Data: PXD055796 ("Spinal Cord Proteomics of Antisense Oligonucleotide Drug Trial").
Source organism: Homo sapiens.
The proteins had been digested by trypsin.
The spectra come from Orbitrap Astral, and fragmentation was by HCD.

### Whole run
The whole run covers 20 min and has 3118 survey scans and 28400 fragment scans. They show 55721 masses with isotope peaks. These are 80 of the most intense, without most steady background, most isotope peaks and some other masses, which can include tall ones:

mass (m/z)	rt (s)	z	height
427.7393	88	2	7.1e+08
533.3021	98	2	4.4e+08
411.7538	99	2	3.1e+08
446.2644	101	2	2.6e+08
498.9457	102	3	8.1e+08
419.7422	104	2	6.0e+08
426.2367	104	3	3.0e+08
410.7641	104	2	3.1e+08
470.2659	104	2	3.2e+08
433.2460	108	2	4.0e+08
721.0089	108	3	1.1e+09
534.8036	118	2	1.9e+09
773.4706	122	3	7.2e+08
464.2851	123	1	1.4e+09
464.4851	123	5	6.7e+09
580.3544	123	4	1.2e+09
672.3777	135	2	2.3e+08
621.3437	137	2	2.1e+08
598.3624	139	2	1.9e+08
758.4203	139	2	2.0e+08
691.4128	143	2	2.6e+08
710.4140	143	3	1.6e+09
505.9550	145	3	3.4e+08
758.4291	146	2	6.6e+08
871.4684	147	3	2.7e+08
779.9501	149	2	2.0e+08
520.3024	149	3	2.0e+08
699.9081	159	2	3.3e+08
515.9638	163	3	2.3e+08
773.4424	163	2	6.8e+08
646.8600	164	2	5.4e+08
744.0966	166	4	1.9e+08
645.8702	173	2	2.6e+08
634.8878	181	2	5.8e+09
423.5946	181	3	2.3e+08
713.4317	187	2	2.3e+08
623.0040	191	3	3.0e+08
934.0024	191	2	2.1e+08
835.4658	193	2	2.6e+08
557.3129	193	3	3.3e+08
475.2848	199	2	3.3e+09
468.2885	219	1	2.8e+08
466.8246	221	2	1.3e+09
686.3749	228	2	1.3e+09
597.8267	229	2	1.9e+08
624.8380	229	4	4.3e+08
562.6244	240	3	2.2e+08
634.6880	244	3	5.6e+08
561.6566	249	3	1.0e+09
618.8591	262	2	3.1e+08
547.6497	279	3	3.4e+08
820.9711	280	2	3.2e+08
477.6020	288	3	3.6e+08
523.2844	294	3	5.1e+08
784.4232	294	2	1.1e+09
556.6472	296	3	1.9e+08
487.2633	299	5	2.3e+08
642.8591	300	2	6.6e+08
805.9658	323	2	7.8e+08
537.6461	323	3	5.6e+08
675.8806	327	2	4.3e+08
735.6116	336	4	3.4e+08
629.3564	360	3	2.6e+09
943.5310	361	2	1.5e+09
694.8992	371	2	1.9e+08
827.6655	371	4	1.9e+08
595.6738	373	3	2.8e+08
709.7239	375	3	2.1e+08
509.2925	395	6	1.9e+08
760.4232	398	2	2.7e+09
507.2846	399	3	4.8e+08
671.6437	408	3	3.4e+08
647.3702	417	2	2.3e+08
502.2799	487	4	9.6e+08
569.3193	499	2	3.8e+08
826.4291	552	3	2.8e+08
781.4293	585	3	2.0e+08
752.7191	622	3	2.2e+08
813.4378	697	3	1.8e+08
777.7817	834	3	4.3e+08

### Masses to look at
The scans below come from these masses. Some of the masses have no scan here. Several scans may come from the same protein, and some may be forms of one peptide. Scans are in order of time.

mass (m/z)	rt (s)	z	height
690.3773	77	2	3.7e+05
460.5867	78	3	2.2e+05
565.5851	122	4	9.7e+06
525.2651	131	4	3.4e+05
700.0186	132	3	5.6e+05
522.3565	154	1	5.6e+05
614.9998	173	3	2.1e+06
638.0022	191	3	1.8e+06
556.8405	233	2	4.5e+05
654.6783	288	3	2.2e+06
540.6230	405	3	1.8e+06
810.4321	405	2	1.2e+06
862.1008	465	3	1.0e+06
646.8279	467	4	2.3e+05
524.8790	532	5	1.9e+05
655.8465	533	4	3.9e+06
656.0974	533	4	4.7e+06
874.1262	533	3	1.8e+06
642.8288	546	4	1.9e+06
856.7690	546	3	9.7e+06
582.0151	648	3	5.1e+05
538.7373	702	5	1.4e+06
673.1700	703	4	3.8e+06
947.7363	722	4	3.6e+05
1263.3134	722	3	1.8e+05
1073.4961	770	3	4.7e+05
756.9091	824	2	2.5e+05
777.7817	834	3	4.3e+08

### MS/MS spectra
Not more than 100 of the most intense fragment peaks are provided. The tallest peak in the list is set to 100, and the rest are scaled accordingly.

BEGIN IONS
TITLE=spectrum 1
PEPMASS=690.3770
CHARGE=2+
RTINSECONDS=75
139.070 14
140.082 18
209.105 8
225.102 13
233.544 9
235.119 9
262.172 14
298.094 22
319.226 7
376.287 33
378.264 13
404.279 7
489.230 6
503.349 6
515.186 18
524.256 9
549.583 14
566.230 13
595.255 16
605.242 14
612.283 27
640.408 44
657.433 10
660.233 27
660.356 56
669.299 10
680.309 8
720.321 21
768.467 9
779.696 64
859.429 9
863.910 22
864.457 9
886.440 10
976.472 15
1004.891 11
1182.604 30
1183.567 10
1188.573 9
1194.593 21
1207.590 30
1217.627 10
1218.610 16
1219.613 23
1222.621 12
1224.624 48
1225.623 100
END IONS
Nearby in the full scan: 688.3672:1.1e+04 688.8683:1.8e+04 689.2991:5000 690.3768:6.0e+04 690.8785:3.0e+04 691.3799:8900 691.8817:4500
Best candidate: [+304.2071]-VVHQNHGER
Match confidence: confident, 98%
Interpreted peaks: 376.287 is a_1 | 404.279 is b_1 | 503.349 is b_2 | 595.255 is y_5-NH3 | 612.283 is y_5 | 640.408 is b_3 | 768.467 is b_4 | 976.472 is y_8

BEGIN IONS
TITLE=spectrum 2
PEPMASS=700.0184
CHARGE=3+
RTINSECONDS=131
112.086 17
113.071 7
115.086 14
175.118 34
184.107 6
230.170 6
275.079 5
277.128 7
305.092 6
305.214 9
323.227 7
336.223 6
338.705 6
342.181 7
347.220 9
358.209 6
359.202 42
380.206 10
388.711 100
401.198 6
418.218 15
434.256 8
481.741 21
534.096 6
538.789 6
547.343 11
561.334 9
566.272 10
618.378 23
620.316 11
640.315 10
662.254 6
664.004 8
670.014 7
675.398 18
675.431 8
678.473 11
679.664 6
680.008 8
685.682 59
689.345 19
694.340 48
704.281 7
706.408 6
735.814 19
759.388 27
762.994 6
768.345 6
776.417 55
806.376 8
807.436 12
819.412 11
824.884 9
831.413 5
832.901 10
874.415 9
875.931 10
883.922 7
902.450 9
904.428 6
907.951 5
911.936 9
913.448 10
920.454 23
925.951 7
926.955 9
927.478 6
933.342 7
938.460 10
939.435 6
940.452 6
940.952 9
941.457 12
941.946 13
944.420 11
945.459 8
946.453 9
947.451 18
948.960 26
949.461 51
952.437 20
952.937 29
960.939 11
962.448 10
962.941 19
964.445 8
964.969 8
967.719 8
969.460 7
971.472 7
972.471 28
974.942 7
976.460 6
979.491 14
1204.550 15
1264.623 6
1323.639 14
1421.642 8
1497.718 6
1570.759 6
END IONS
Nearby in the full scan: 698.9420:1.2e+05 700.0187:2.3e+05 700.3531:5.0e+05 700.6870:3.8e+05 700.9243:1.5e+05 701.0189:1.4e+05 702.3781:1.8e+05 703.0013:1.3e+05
Best candidate: [+304.2071]-ELAGC[+57.0215]GSRADGGFRPSR as its M+1 isotope
Match confidence: probable, 90%
Interpreted peaks: 112.086 is immonium R-NH3 | 175.118 is y_1 | 275.079 is internal GC[+57.0215]G | 305.092 is internal C[+57.0215]GS | 305.214 is tag ion | 342.181 is y_3-NH3 | 359.202 is y_3 | 388.711 is y_7^2 | 418.218 is internal GGFR | 434.256 is b_1 | 481.741 is y_9^2 | 547.343 is b_2 | 618.378 is b_3 | 675.398 is b_4 | 759.388 is y_7-NH3 | 776.417 is y_7 | 874.415 is y_8-NH3 | 945.459 is y_9-NH3 | 979.491 is b_7

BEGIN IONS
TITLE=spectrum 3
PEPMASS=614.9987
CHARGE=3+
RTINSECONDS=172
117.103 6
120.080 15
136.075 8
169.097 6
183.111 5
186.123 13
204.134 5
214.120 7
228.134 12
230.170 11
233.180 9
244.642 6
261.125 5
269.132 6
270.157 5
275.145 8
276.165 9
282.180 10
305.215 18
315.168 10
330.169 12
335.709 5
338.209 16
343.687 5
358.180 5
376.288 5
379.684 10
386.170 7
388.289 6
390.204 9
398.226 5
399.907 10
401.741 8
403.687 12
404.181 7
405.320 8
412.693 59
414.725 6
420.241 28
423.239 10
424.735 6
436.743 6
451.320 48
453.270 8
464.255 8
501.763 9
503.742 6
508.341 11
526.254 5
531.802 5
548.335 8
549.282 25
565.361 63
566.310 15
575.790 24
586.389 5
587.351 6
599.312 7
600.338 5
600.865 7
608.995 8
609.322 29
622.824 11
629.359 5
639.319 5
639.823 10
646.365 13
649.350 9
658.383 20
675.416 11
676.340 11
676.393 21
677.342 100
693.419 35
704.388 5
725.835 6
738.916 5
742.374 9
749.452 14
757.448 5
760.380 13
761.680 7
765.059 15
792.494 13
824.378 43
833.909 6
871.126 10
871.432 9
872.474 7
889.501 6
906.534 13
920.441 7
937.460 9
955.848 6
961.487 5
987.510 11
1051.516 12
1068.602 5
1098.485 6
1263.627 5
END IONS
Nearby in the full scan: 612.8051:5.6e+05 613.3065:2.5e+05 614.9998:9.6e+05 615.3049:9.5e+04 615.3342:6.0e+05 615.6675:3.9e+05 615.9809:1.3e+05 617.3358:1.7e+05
Best candidate: [+304.2071]-FLQGVGFNPFQER
Match confidence: unlikely, 35%
Interpreted peaks: 120.080 is immonium F | 214.120 is internal GVG | 305.215 is tag ion | 565.361 is b_2 | 575.790 is y_10^2 | 608.995 is precursor-H2O^3 | 609.322 is precursor-NH3^3 | 639.823 is y_11^2 | 675.416 is b_3-H2O | 676.340 is y_5 | 676.393 is b_3-NH3 | 693.419 is b_3 | 889.501 is b_6-NH3 | 906.534 is b_6 | 920.441 is y_7-NH3 | 937.460 is y_7

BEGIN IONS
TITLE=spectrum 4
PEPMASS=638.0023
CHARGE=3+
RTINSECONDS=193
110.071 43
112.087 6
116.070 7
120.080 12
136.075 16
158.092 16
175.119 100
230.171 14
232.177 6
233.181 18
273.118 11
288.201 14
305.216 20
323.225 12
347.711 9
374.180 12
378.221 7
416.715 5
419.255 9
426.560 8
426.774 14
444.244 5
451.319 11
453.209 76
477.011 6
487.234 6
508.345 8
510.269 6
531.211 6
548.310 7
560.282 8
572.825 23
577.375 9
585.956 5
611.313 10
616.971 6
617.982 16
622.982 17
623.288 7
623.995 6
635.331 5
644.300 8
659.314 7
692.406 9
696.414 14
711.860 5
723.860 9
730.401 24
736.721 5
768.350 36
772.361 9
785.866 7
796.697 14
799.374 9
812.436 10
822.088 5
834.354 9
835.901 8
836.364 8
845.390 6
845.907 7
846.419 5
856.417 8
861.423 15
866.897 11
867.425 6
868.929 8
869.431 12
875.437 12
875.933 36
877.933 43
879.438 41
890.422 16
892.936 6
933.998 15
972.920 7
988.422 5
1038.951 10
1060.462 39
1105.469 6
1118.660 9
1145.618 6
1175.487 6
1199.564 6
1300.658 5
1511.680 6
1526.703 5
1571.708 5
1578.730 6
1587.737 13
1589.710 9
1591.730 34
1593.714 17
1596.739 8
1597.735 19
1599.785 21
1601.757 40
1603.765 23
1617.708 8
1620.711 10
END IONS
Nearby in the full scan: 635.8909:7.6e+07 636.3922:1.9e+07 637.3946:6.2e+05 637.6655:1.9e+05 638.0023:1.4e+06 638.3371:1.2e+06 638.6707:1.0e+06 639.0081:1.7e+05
Best candidate: [+304.2071]-K[+304.2071]DYESLDYDR
Match confidence: probable, 95%
Interpreted peaks: 112.087 is immonium R-NH3 | 136.075 is immonium Y | 158.092 is y_1-NH3 | 175.119 is y_1 | 273.118 is y_2-NH3 | 305.216 is tag ion | 426.774 is b_2^2 | 453.209 is y_3 | 572.825 is b_4^2 | 730.401 is b_7^2 | 768.350 is y_6 | 869.431 is b_9^2 | 1060.462 is y_8 | 1175.487 is y_9

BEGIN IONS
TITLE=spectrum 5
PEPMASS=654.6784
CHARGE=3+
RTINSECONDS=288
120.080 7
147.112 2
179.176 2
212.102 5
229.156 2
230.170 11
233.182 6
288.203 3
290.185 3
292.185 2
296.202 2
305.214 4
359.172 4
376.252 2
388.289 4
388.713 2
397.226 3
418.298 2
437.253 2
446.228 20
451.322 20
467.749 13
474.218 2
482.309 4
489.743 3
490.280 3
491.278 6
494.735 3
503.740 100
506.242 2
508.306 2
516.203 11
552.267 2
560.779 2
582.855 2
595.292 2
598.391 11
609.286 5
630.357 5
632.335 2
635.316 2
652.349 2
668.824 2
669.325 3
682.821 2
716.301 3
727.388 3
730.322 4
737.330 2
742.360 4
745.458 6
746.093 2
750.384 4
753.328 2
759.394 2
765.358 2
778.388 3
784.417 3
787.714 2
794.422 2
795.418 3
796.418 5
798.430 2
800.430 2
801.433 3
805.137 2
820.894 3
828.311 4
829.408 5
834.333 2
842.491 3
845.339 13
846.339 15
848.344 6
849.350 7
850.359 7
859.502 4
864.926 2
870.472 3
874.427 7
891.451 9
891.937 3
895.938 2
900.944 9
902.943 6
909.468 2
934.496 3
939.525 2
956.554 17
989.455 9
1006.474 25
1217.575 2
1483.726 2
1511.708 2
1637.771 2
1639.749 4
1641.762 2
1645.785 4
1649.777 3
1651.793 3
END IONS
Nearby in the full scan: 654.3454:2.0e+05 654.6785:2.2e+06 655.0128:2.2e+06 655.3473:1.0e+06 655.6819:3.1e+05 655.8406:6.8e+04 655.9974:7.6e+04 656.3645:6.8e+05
Best candidate: [+304.2071]-ADREDDPNFFK[+304.2071]
Match confidence: confident, 99%
Interpreted peaks: 120.080 is immonium F | 212.102 is internal PN | 305.214 is tag ion | 359.172 is internal PNF | 376.252 is b_1 | 388.713 is b_4^2 | 446.228 is b_5^2 | 451.322 is y_1 | 491.278 is b_2 | 494.735 is b_6-H2O^2 | 503.740 is b_6^2 | 506.242 is internal PNFF | 516.203 is internal DRED | 552.267 is b_7^2 | 598.391 is y_2 | 609.286 is b_8^2 | 630.357 is b_3-NH3 | 682.821 is b_9^2 | 745.458 is y_3 | 759.394 is b_4-NH3 | 859.502 is y_4 | 874.427 is b_5-NH3 | 891.451 is b_5 | 939.525 is y_5-NH3 | 956.554 is y_5 | 989.455 is b_6-NH3 | 1006.474 is b_6 | 1217.575 is b_8 | 1511.708 is b_10

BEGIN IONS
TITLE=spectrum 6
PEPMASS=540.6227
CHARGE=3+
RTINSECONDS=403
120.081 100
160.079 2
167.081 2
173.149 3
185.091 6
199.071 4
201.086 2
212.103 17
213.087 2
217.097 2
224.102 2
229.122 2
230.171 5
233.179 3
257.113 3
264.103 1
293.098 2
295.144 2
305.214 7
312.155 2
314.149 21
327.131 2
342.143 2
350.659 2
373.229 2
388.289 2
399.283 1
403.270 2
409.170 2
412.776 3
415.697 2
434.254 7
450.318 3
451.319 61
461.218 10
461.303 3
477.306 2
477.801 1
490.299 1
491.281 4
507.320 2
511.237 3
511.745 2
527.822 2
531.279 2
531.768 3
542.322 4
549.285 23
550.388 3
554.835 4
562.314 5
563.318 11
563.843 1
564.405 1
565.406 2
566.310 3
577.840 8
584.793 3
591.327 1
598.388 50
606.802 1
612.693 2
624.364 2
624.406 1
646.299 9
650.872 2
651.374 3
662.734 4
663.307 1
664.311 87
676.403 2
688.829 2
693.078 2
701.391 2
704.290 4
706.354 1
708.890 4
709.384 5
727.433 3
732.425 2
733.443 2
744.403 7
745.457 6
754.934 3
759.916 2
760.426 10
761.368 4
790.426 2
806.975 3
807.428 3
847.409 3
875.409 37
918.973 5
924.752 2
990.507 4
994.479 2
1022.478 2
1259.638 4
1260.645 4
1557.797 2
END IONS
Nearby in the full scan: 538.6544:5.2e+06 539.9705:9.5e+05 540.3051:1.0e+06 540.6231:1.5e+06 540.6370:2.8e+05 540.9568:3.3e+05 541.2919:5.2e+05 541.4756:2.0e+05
Against scan 5, the neutral mass is about 342.17 Da lighter. The peaks in common include that scan's y_1, y_2 and y_3. Moved by the same mass: scan 5's b_5 to 549.285 (b_2 here), b_6 to 664.311 (b_3 here), b_8 to 875.409 (b_5 here).
Best candidate: [+304.2071]-EDDPNFFK[+304.2071]
Match confidence: confident, 99%
Interpreted peaks: 120.081 is immonium F | 185.091 is internal DP-CO | 212.103 is internal PN | 213.087 is internal DP | 295.144 is internal FF | 305.214 is tag ion | 327.131 is internal DPN | 373.229 is y_3^2 | 434.254 is b_1 | 451.319 is y_1 | 531.279 is b_2-H2O | 549.285 is b_2 | 584.793 is y_7-H2O^2 | 598.388 is y_2 | 646.299 is b_3-H2O | 664.311 is b_3 | 745.457 is y_3 | 761.368 is b_4 | 847.409 is a_5 | 875.409 is b_5 | 994.479 is a_6 | 1022.478 is b_6

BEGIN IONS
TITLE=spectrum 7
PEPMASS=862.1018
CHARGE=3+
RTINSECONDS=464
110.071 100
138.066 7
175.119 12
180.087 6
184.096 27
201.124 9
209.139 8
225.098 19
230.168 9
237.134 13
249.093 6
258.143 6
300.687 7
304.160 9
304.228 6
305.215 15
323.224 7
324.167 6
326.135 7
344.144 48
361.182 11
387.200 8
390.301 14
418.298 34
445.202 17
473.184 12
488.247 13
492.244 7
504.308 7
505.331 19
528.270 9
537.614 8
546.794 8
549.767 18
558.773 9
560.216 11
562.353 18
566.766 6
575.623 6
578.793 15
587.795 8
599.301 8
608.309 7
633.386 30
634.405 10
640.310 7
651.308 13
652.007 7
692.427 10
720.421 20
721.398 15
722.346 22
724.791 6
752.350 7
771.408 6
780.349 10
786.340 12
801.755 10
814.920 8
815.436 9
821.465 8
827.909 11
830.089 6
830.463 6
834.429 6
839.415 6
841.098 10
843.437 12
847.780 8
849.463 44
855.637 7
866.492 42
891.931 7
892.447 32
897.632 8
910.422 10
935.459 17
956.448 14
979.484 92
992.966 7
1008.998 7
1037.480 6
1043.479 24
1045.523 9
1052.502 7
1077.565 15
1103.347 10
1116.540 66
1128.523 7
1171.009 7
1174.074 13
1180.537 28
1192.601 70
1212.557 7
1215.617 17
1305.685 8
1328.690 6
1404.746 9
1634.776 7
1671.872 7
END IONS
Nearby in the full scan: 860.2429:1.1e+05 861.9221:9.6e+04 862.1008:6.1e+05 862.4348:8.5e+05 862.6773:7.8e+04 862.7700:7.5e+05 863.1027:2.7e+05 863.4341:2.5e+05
Best candidate: [+304.2071]-ISGASEK[+100.0160]DIVHSGLAYTM[+15.9949]ER
Match confidence: probable, 90%
Interpreted peaks: 110.071 is immonium H | 175.119 is y_1 | 258.143 is internal SGL | 304.160 is y_2 | 305.215 is tag ion | 324.167 is internal VHS | 387.200 is y_3-CH4SO | 390.301 is a_1 | 418.298 is b_1 | 473.184 is internal EK[+100.0160]D | 488.247 is y_4-CH4SO | 505.331 is b_2 | 560.216 is internal SEK[+100.0160]D | 562.353 is b_3 | 587.795 is b_8-H2O^2 | 608.309 is y_11-CH4SO^2 | 633.386 is b_4 | 640.310 is y_11^2 | 651.308 is y_5-CH4SO | 692.427 is a_5 | 720.421 is b_5 | 722.346 is y_6-CH4SO | 771.408 is b_11^2 | 786.340 is y_6 | 814.920 is b_12^2 | 821.465 is a_6 | 834.429 is b_13-H2O^2 | 843.437 is b_13^2 | 849.463 is b_6 | 892.447 is y_8-CH4SO | 956.448 is y_8 | 979.484 is y_9-CH4SO | 1043.479 is y_9 | 1077.565 is b_7 | 1116.540 is y_10-CH4SO | 1180.537 is y_10 | 1192.601 is b_8 | 1215.617 is y_11-CH4SO | 1305.685 is b_9 | 1328.690 is y_12-CH4SO | 1404.746 is b_10

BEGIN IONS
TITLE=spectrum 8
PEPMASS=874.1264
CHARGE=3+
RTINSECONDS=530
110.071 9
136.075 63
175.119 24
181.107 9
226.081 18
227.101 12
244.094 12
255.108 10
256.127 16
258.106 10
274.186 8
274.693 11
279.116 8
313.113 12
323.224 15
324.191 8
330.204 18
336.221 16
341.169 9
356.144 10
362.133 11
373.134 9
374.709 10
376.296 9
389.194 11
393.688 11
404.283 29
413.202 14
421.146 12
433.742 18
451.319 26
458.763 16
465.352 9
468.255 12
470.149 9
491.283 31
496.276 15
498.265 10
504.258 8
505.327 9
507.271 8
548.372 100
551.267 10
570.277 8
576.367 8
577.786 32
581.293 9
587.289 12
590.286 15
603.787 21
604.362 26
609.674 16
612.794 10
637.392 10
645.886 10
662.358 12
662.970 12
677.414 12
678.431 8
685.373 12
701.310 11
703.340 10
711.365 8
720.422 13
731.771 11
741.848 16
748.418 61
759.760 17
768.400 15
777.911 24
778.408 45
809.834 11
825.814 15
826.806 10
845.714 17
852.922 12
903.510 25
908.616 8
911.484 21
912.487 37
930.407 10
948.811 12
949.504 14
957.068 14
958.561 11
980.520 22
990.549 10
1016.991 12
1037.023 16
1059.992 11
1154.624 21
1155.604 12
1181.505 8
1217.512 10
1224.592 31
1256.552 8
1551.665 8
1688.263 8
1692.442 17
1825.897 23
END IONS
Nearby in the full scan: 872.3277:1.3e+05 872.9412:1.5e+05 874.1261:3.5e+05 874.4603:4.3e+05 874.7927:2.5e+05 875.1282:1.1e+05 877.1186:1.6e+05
Best candidate: [+304.2071]-VTNEYNESLLYSPEEPK[+304.2071]
Match confidence: confident, 99%
Interpreted peaks: 136.075 is immonium Y | 274.693 is y_2^2 | 330.204 is y_3-H2O^2 | 356.144 is internal PEE | 404.283 is b_1 | 451.319 is y_1 | 505.327 is b_2 | 548.372 is y_2 | 677.414 is y_3 | 720.422 is a_4 | 748.418 is b_4 | 903.510 is y_5 | 911.484 is b_5 | 990.549 is y_6

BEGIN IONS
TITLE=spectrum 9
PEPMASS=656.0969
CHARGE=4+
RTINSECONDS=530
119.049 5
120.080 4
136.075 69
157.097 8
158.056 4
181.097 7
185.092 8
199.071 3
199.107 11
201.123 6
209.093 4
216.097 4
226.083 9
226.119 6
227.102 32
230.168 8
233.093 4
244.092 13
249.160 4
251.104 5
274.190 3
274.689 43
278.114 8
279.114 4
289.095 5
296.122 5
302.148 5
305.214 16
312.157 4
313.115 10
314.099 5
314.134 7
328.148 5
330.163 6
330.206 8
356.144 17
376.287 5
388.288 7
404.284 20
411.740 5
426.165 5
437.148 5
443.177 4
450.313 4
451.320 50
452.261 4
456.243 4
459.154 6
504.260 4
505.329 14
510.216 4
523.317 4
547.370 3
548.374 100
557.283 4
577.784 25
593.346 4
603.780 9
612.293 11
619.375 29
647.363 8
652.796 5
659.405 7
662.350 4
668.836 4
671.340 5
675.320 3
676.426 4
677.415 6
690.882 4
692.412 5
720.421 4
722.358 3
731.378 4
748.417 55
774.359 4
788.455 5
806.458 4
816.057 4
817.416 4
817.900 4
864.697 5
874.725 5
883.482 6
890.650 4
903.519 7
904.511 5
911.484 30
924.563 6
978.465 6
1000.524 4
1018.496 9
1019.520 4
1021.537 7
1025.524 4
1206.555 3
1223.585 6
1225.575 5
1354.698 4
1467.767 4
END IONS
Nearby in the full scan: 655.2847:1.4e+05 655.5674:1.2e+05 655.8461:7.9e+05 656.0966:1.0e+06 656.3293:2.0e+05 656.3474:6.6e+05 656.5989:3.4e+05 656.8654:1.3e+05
Best candidate: [+304.2071]-VTNEYNESLLYSPEEPK[+304.2071] as its M+1 isotope
Match confidence: confident, 99%
Interpreted peaks: 136.075 is immonium Y | 157.097 is internal SP-CO | 185.092 is internal SP | 199.107 is internal PE-CO | 201.123 is internal SL | 209.093 is internal PE-H2O | 216.097 is internal TN | 226.083 is internal NE-H2O | 227.102 is internal PE | 233.093 is internal YS-H2O | 244.092 is internal NE | 251.104 is internal YS | 274.689 is y_2^2 | 278.114 is internal YN | 296.122 is internal SPE-H2O | 305.214 is tag ion | 314.134 is internal SPE | 330.206 is y_3-H2O^2 | 356.144 is internal PEE | 376.287 is a_1 | 404.284 is b_1 | 443.177 is internal SPEE | 451.320 is y_1 | 452.261 is y_5^2 | 505.329 is b_2 | 548.374 is y_2 | 619.375 is b_3 | 659.405 is y_3-H2O | 677.415 is y_3 | 720.421 is a_4 | 748.417 is b_4 | 788.455 is y_4-H2O | 806.458 is y_4 | 883.482 is a_5 | 903.519 is y_5 | 911.484 is b_5 | 1025.524 is b_6 | 1223.585 is b_8-H2O | 1354.698 is b_9 | 1467.767 is b_10

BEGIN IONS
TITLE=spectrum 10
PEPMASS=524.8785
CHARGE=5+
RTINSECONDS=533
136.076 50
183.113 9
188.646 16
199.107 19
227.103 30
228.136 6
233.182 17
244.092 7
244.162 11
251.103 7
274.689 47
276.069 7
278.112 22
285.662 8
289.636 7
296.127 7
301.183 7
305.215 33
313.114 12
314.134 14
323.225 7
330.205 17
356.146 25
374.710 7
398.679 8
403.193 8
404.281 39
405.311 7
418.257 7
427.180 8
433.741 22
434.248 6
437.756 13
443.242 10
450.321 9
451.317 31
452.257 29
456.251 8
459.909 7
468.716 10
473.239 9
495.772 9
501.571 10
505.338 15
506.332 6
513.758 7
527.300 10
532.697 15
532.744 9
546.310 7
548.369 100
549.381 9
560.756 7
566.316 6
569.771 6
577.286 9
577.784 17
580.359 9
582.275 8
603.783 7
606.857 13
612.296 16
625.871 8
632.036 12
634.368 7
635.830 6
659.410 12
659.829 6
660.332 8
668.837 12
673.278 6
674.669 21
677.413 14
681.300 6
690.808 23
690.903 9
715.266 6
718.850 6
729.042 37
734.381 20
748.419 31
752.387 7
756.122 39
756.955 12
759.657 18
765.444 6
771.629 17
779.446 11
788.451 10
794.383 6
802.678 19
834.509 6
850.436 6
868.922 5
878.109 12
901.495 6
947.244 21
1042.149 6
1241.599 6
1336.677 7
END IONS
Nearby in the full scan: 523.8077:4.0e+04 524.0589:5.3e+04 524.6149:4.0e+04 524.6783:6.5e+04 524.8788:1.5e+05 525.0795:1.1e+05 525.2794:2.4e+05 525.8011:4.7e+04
Same neutral mass as scan 8, in a different charge state and at about the same time. The peaks in common include that scan's b_1, b_4, y_1, y_2, y_2^2 and y_3.
Best candidate: [+304.2071]-VTNEYNESLLYSPEEPK[+304.2071]
Match confidence: confident, 99%
Interpreted peaks: 136.076 is immonium Y | 274.689 is y_2^2 | 305.215 is tag ion | 314.134 is internal SPE | 330.205 is y_3-H2O^2 | 356.146 is internal PEE | 404.281 is b_1 | 451.317 is y_1 | 452.257 is y_5^2 | 495.772 is y_6^2 | 548.369 is y_2 | 659.410 is y_3-H2O | 677.413 is y_3 | 748.419 is b_4 | 788.451 is y_4-H2O | 1241.599 is b_8 | 1336.677 is b_9-H2O

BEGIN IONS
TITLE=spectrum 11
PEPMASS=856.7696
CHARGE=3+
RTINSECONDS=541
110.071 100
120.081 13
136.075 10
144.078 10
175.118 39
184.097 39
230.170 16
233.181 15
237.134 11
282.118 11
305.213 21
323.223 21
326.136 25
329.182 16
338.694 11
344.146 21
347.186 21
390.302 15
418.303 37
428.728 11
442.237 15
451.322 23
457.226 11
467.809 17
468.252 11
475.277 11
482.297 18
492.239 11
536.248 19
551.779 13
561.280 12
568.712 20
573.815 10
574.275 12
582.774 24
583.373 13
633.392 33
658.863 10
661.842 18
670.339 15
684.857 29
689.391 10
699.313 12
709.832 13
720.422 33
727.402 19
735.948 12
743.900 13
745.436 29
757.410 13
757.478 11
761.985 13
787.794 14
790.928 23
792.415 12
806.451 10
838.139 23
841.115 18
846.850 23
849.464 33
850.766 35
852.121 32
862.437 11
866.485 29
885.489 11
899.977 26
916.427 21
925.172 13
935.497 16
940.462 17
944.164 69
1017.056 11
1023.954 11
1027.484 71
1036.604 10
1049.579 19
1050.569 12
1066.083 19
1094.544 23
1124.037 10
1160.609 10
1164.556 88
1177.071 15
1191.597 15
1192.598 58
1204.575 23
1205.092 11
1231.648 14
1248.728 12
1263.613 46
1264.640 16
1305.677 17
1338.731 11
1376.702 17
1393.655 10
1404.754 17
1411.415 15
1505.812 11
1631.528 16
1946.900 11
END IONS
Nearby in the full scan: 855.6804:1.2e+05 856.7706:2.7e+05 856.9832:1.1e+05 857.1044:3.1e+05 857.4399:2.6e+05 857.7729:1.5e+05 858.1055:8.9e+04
Compared with scan 7, this peptide measures about 16.00 Da lighter. Shared peaks include that scan's b_1, b_4, b_5, b_6, b_8, b_9, b_10 and y_1. Moved by the same mass: that scan's y_8 to 940.462, y_9 to 1027.484, y_10 to 1164.556.
Best candidate: [+304.2071]-ISGASEK[+100.0160]DIVHSGLAYTMER
Match confidence: probable, 90%
Interpreted peaks: 110.071 is immonium H | 136.075 is immonium Y | 175.118 is y_1 | 282.118 is internal HSG | 305.213 is tag ion | 329.182 is internal SGLA | 390.302 is a_1 | 418.303 is b_1 | 457.226 is internal K[+100.0160]DI | 536.248 is y_4 | 582.774 is y_10^2 | 633.392 is b_4 | 699.313 is y_5 | 720.422 is b_5 | 849.464 is b_6 | 850.766 is precursor-H2O^3 | 899.977 is b_14^2 | 916.427 is y_15-NH3^2 | 935.497 is b_15^2 | 940.462 is y_8 | 1027.484 is y_9 | 1164.556 is y_10 | 1192.598 is b_8 | 1263.613 is y_11 | 1305.677 is b_9 | 1376.702 is y_12 | 1404.754 is b_10

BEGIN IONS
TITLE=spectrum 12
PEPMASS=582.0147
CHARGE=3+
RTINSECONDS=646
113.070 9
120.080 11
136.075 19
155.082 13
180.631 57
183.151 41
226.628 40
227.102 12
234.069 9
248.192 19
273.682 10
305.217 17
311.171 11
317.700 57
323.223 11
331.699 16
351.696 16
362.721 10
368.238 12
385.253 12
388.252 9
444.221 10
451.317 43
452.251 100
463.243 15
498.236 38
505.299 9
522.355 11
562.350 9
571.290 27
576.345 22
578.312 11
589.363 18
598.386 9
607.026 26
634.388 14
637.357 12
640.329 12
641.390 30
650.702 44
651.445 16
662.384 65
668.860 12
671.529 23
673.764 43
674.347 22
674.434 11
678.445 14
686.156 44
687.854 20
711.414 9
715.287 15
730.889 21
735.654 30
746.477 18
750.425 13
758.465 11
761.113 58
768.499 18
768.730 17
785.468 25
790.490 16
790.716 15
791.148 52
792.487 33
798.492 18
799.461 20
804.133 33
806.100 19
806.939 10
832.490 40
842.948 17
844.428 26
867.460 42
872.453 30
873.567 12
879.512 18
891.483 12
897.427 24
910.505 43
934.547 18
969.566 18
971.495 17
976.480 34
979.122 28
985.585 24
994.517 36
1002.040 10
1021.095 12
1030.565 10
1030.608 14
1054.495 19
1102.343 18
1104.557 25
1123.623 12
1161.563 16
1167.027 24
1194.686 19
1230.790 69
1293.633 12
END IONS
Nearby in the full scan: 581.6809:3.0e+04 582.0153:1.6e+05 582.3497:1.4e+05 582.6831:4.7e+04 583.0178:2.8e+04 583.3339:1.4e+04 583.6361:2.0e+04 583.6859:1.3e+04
Best candidate: no peptide assigned

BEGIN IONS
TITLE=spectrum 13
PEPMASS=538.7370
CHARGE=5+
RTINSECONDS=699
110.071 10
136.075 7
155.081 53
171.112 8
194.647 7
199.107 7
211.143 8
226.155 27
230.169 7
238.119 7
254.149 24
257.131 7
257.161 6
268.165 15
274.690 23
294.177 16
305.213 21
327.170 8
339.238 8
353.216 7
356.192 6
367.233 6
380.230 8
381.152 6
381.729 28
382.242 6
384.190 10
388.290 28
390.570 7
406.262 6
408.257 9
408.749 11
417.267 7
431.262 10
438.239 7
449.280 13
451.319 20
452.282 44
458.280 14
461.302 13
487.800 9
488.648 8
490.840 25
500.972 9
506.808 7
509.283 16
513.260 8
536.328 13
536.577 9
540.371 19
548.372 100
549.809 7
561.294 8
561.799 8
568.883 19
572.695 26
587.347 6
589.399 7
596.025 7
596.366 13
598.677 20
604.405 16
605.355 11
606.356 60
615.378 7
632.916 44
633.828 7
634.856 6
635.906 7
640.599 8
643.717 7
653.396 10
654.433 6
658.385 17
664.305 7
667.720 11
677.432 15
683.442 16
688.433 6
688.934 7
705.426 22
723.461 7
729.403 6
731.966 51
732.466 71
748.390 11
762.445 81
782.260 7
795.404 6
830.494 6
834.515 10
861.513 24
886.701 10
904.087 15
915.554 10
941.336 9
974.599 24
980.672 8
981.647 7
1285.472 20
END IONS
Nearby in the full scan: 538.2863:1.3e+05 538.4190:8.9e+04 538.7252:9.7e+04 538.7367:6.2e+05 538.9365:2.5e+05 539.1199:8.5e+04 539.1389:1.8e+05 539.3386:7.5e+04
Best candidate: [+304.2071]-FPGVGVLPGVPTGAGVK[+304.2071]PK[+304.2071]
Match confidence: confident, 99%
Interpreted peaks: 155.081 is internal PG | 171.112 is internal PT-CO | 199.107 is internal PT | 211.143 is internal LP | 254.149 is internal PGV | 268.165 is internal LPG | 274.690 is y_2^2 | 305.213 is tag ion | 367.233 is internal GVLP | 384.190 is internal PTGAG | 451.319 is y_1 | 452.282 is b_1 | 490.840 is y_3^2 | 540.371 is y_4^2 | 548.372 is y_2 | 568.883 is y_5^2 | 572.695 is y_12^3 | 589.399 is internal GVK[+304.2071] | 604.405 is y_6^2 | 606.356 is b_3 | 632.916 is y_7^2 | 677.432 is a_4 | 683.442 is y_8^2 | 705.426 is b_4 | 723.461 is y_9-NH3^2 | 731.966 is y_9^2 | 732.466 is y_9^2 M+1 | 762.445 is b_5 | 861.513 is b_6 | 974.599 is b_7 | 980.672 is y_3

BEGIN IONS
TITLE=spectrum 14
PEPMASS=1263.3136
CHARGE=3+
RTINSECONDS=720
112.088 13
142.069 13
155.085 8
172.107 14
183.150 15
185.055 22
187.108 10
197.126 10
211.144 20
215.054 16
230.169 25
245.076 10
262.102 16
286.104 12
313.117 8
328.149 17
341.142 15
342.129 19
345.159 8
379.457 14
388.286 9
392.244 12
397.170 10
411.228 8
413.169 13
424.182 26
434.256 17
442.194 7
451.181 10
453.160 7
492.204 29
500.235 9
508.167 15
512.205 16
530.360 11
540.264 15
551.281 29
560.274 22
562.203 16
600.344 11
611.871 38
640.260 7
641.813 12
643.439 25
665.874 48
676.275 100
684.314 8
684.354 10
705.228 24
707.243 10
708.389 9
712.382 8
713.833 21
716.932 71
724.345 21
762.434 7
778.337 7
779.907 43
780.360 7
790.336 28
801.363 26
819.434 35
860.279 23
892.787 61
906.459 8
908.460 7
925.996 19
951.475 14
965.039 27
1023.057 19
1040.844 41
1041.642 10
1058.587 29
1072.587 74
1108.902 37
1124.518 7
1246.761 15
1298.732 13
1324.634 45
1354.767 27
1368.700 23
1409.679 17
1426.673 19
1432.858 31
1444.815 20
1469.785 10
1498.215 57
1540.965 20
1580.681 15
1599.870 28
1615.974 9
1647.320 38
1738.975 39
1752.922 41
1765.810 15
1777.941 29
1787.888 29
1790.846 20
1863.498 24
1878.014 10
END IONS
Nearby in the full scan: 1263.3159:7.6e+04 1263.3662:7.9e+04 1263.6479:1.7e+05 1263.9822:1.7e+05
Best candidate: [+304.2071]-SPSDVK[+304.2071]PLPSPDTDVPLSSVEIENPETSDQ
Match confidence: probable, 90%
Interpreted peaks: 245.076 is y_2-NH3 | 262.102 is y_2 | 392.244 is b_1 | 676.275 is y_6 | 716.932 is b_8^2 | 1023.057 is b_14^2 | 1072.587 is b_15^2 | 1432.858 is b_8

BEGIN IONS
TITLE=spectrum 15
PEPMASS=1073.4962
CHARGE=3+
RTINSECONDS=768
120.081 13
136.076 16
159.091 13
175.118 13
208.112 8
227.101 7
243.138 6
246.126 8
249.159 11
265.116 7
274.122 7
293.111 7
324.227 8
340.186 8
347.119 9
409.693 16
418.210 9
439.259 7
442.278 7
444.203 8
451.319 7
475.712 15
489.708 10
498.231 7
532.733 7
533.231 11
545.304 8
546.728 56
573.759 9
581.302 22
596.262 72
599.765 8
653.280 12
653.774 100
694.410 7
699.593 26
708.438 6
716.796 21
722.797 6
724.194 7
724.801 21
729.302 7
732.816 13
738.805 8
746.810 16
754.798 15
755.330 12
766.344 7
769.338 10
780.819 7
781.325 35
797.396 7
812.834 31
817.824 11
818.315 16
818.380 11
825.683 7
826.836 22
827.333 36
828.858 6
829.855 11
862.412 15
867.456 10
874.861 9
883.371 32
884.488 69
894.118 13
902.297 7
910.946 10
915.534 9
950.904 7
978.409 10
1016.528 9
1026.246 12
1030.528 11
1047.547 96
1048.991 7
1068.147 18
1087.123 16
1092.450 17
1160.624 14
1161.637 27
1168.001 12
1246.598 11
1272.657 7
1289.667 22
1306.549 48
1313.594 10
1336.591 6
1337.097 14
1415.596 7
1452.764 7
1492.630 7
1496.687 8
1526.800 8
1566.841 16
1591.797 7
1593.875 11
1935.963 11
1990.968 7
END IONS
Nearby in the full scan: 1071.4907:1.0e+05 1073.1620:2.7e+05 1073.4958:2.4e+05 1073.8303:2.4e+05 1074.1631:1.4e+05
Best candidate: [+304.2071]-THC[+57.0215]DC[+57.0215]NVDWC[+57.0215]LYEIYPELQIER as its M+1 isotope
Match confidence: confident, 98%
Interpreted peaks: 136.076 is immonium Y | 159.091 is immonium W | 175.118 is y_1 | 227.101 is internal PE | 246.126 is internal C[+57.0215]L-CO | 265.116 is internal YE-CO | 274.122 is internal C[+57.0215]L | 293.111 is internal YE | 340.186 is internal PEL | 347.119 is internal WC[+57.0215] | 409.693 is b_4^2 | 489.708 is b_5^2 | 545.304 is y_4 | 546.728 is b_6^2 | 596.262 is b_7^2 | 653.774 is b_8^2 | 746.810 is b_9^2 | 817.824 is b_10-H2O^2 | 818.315 is b_10-NH3^2 | 818.380 is b_4 | 826.836 is b_10^2 | 827.333 is b_10^2 M+1 | 867.456 is y_7-NH3 | 874.861 is b_11-NH3^2 | 883.371 is b_11^2 | 884.488 is y_7 | 978.409 is b_5 | 1030.528 is y_8-NH3 | 1047.547 is y_8 | 1092.450 is b_6 | 1160.624 is y_9 | 1272.657 is y_10-NH3 | 1289.667 is y_10 | 1306.549 is b_8 | 1337.097 is b_18^2 | 1452.764 is y_11 | 1492.630 is b_9

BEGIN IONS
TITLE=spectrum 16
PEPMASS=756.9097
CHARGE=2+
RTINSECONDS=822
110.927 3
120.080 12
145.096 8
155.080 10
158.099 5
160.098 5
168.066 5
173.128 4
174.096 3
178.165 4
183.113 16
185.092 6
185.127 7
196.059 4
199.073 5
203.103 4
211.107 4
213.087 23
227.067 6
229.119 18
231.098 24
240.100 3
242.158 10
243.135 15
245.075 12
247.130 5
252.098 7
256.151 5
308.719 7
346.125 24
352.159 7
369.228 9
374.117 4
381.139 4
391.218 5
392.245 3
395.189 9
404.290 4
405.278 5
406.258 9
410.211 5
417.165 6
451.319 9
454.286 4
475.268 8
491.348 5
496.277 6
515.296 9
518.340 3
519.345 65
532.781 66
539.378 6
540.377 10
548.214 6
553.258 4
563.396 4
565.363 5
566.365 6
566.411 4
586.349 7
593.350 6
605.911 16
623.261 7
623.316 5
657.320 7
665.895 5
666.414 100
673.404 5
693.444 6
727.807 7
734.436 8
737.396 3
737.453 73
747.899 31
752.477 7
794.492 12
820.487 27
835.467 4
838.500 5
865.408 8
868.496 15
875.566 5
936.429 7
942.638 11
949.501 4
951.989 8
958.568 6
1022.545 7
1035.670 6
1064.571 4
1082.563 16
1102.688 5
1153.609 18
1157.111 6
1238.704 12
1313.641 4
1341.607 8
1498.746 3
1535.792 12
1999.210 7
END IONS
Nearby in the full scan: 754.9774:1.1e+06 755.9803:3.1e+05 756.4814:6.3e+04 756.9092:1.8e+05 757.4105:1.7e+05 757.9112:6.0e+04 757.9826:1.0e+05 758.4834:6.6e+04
Best candidate: [+304.2071]-TLFATEDALEV
Match confidence: confident, 99%
Interpreted peaks: 120.080 is immonium F | 229.119 is y_2-H2O | 247.130 is y_2 | 346.125 is internal TED | 406.258 is b_1 | 417.165 is internal ATED | 491.348 is a_2 | 519.345 is b_2 | 657.320 is y_6-H2O | 666.414 is b_3 | 737.453 is b_4 | 747.899 is precursor-H2O^2 | 820.487 is b_5-H2O | 838.500 is b_5 | 1064.571 is b_7-H2O | 1082.563 is b_7 | 1153.609 is b_8

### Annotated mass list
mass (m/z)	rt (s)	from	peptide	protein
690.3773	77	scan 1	[+304.2071]-VVHQNHGER	MYO1C
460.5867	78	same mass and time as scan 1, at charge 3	[+304.2071]-VVHQNHGER	MYO1C
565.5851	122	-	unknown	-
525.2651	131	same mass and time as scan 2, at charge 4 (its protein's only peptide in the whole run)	[+304.2071]-ELAGC[+57.0215]GSRADGGFRPSR as its M+1 isotope	NADK2 (rests on one peptide)
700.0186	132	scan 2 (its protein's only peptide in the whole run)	[+304.2071]-ELAGC[+57.0215]GSRADGGFRPSR as its M+1 isotope	NADK2 (rests on one peptide)
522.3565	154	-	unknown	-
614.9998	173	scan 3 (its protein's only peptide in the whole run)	[+304.2071]-FLQGVGFNPFQER (only a guess)	RAD54L2, if the peptide is right (rests on one peptide)
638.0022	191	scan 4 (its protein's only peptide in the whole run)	[+304.2071]-K[+304.2071]DYESLDYDR	CLCN6 (rests on one peptide)
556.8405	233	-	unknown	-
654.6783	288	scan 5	[+304.2071]-ADREDDPNFFK[+304.2071]	GLUD1 (or a close relative)
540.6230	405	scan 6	[+304.2071]-EDDPNFFK[+304.2071]	GLUD1 (or a close relative)
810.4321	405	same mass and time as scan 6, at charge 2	[+304.2071]-EDDPNFFK[+304.2071]	GLUD1 (or a close relative)
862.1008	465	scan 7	[+304.2071]-ISGASEK[+100.0160]DIVHSGLAYTM[+15.9949]ER	GLUD1
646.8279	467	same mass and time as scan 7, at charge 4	[+304.2071]-ISGASEK[+100.0160]DIVHSGLAYTM[+15.9949]ER	GLUD1
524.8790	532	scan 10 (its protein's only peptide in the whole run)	[+304.2071]-VTNEYNESLLYSPEEPK[+304.2071]	NADK2 (rests on one peptide)
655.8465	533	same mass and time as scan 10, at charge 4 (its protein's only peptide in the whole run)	[+304.2071]-VTNEYNESLLYSPEEPK[+304.2071]	NADK2 (rests on one peptide)
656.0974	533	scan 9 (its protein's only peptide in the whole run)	[+304.2071]-VTNEYNESLLYSPEEPK[+304.2071] as its M+1 isotope	NADK2 (rests on one peptide)
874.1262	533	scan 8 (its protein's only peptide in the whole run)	[+304.2071]-VTNEYNESLLYSPEEPK[+304.2071]	NADK2 (rests on one peptide)
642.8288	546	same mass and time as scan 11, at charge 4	[+304.2071]-ISGASEK[+100.0160]DIVHSGLAYTMER	GLUD1
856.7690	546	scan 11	[+304.2071]-ISGASEK[+100.0160]DIVHSGLAYTMER	GLUD1
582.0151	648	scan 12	unknown	-
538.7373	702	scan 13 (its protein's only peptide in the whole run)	[+304.2071]-FPGVGVLPGVPTGAGVK[+304.2071]PK[+304.2071]	ELN (rests on one peptide)
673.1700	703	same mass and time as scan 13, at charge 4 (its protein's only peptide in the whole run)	[+304.2071]-FPGVGVLPGVPTGAGVK[+304.2071]PK[+304.2071]	ELN (rests on one peptide)
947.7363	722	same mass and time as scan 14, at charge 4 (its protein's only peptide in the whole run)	[+304.2071]-SPSDVK[+304.2071]PLPSPDTDVPLSSVEIENPETSDQ	GYPA (rests on one peptide)
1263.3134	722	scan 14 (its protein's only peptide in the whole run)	[+304.2071]-SPSDVK[+304.2071]PLPSPDTDVPLSSVEIENPETSDQ	GYPA (rests on one peptide)
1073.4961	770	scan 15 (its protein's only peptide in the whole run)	[+304.2071]-THC[+57.0215]DC[+57.0215]NVDWC[+57.0215]LYEIYPELQIER as its M+1 isotope	APBB1IP (rests on one peptide)
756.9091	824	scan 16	[+304.2071]-TLFATEDALEV	MYO1C
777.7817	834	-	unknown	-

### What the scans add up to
- Scans 1 and 16: 2 peptides of Unconventional myosin-Ic (MYO1C, O00159). These scans cover residues 227-235 and 722-732 of its 1063 residues.
- Scans 2, 8, 9 and 10: 2 peptides of NAD kinase 2, mitochondrial (NADK2, Q4G0N4). These scans cover residues 54-70 and 356-372 of its 442 residues.
- Scans 5, 6, 7 and 11: 3 peptides of Glutamate dehydrogenase 1, mitochondrial (GLUD1, P00367). These scans cover residues 58-68 and 497-516 of its 558 residues. 2 of the peptides could also come from a close relative.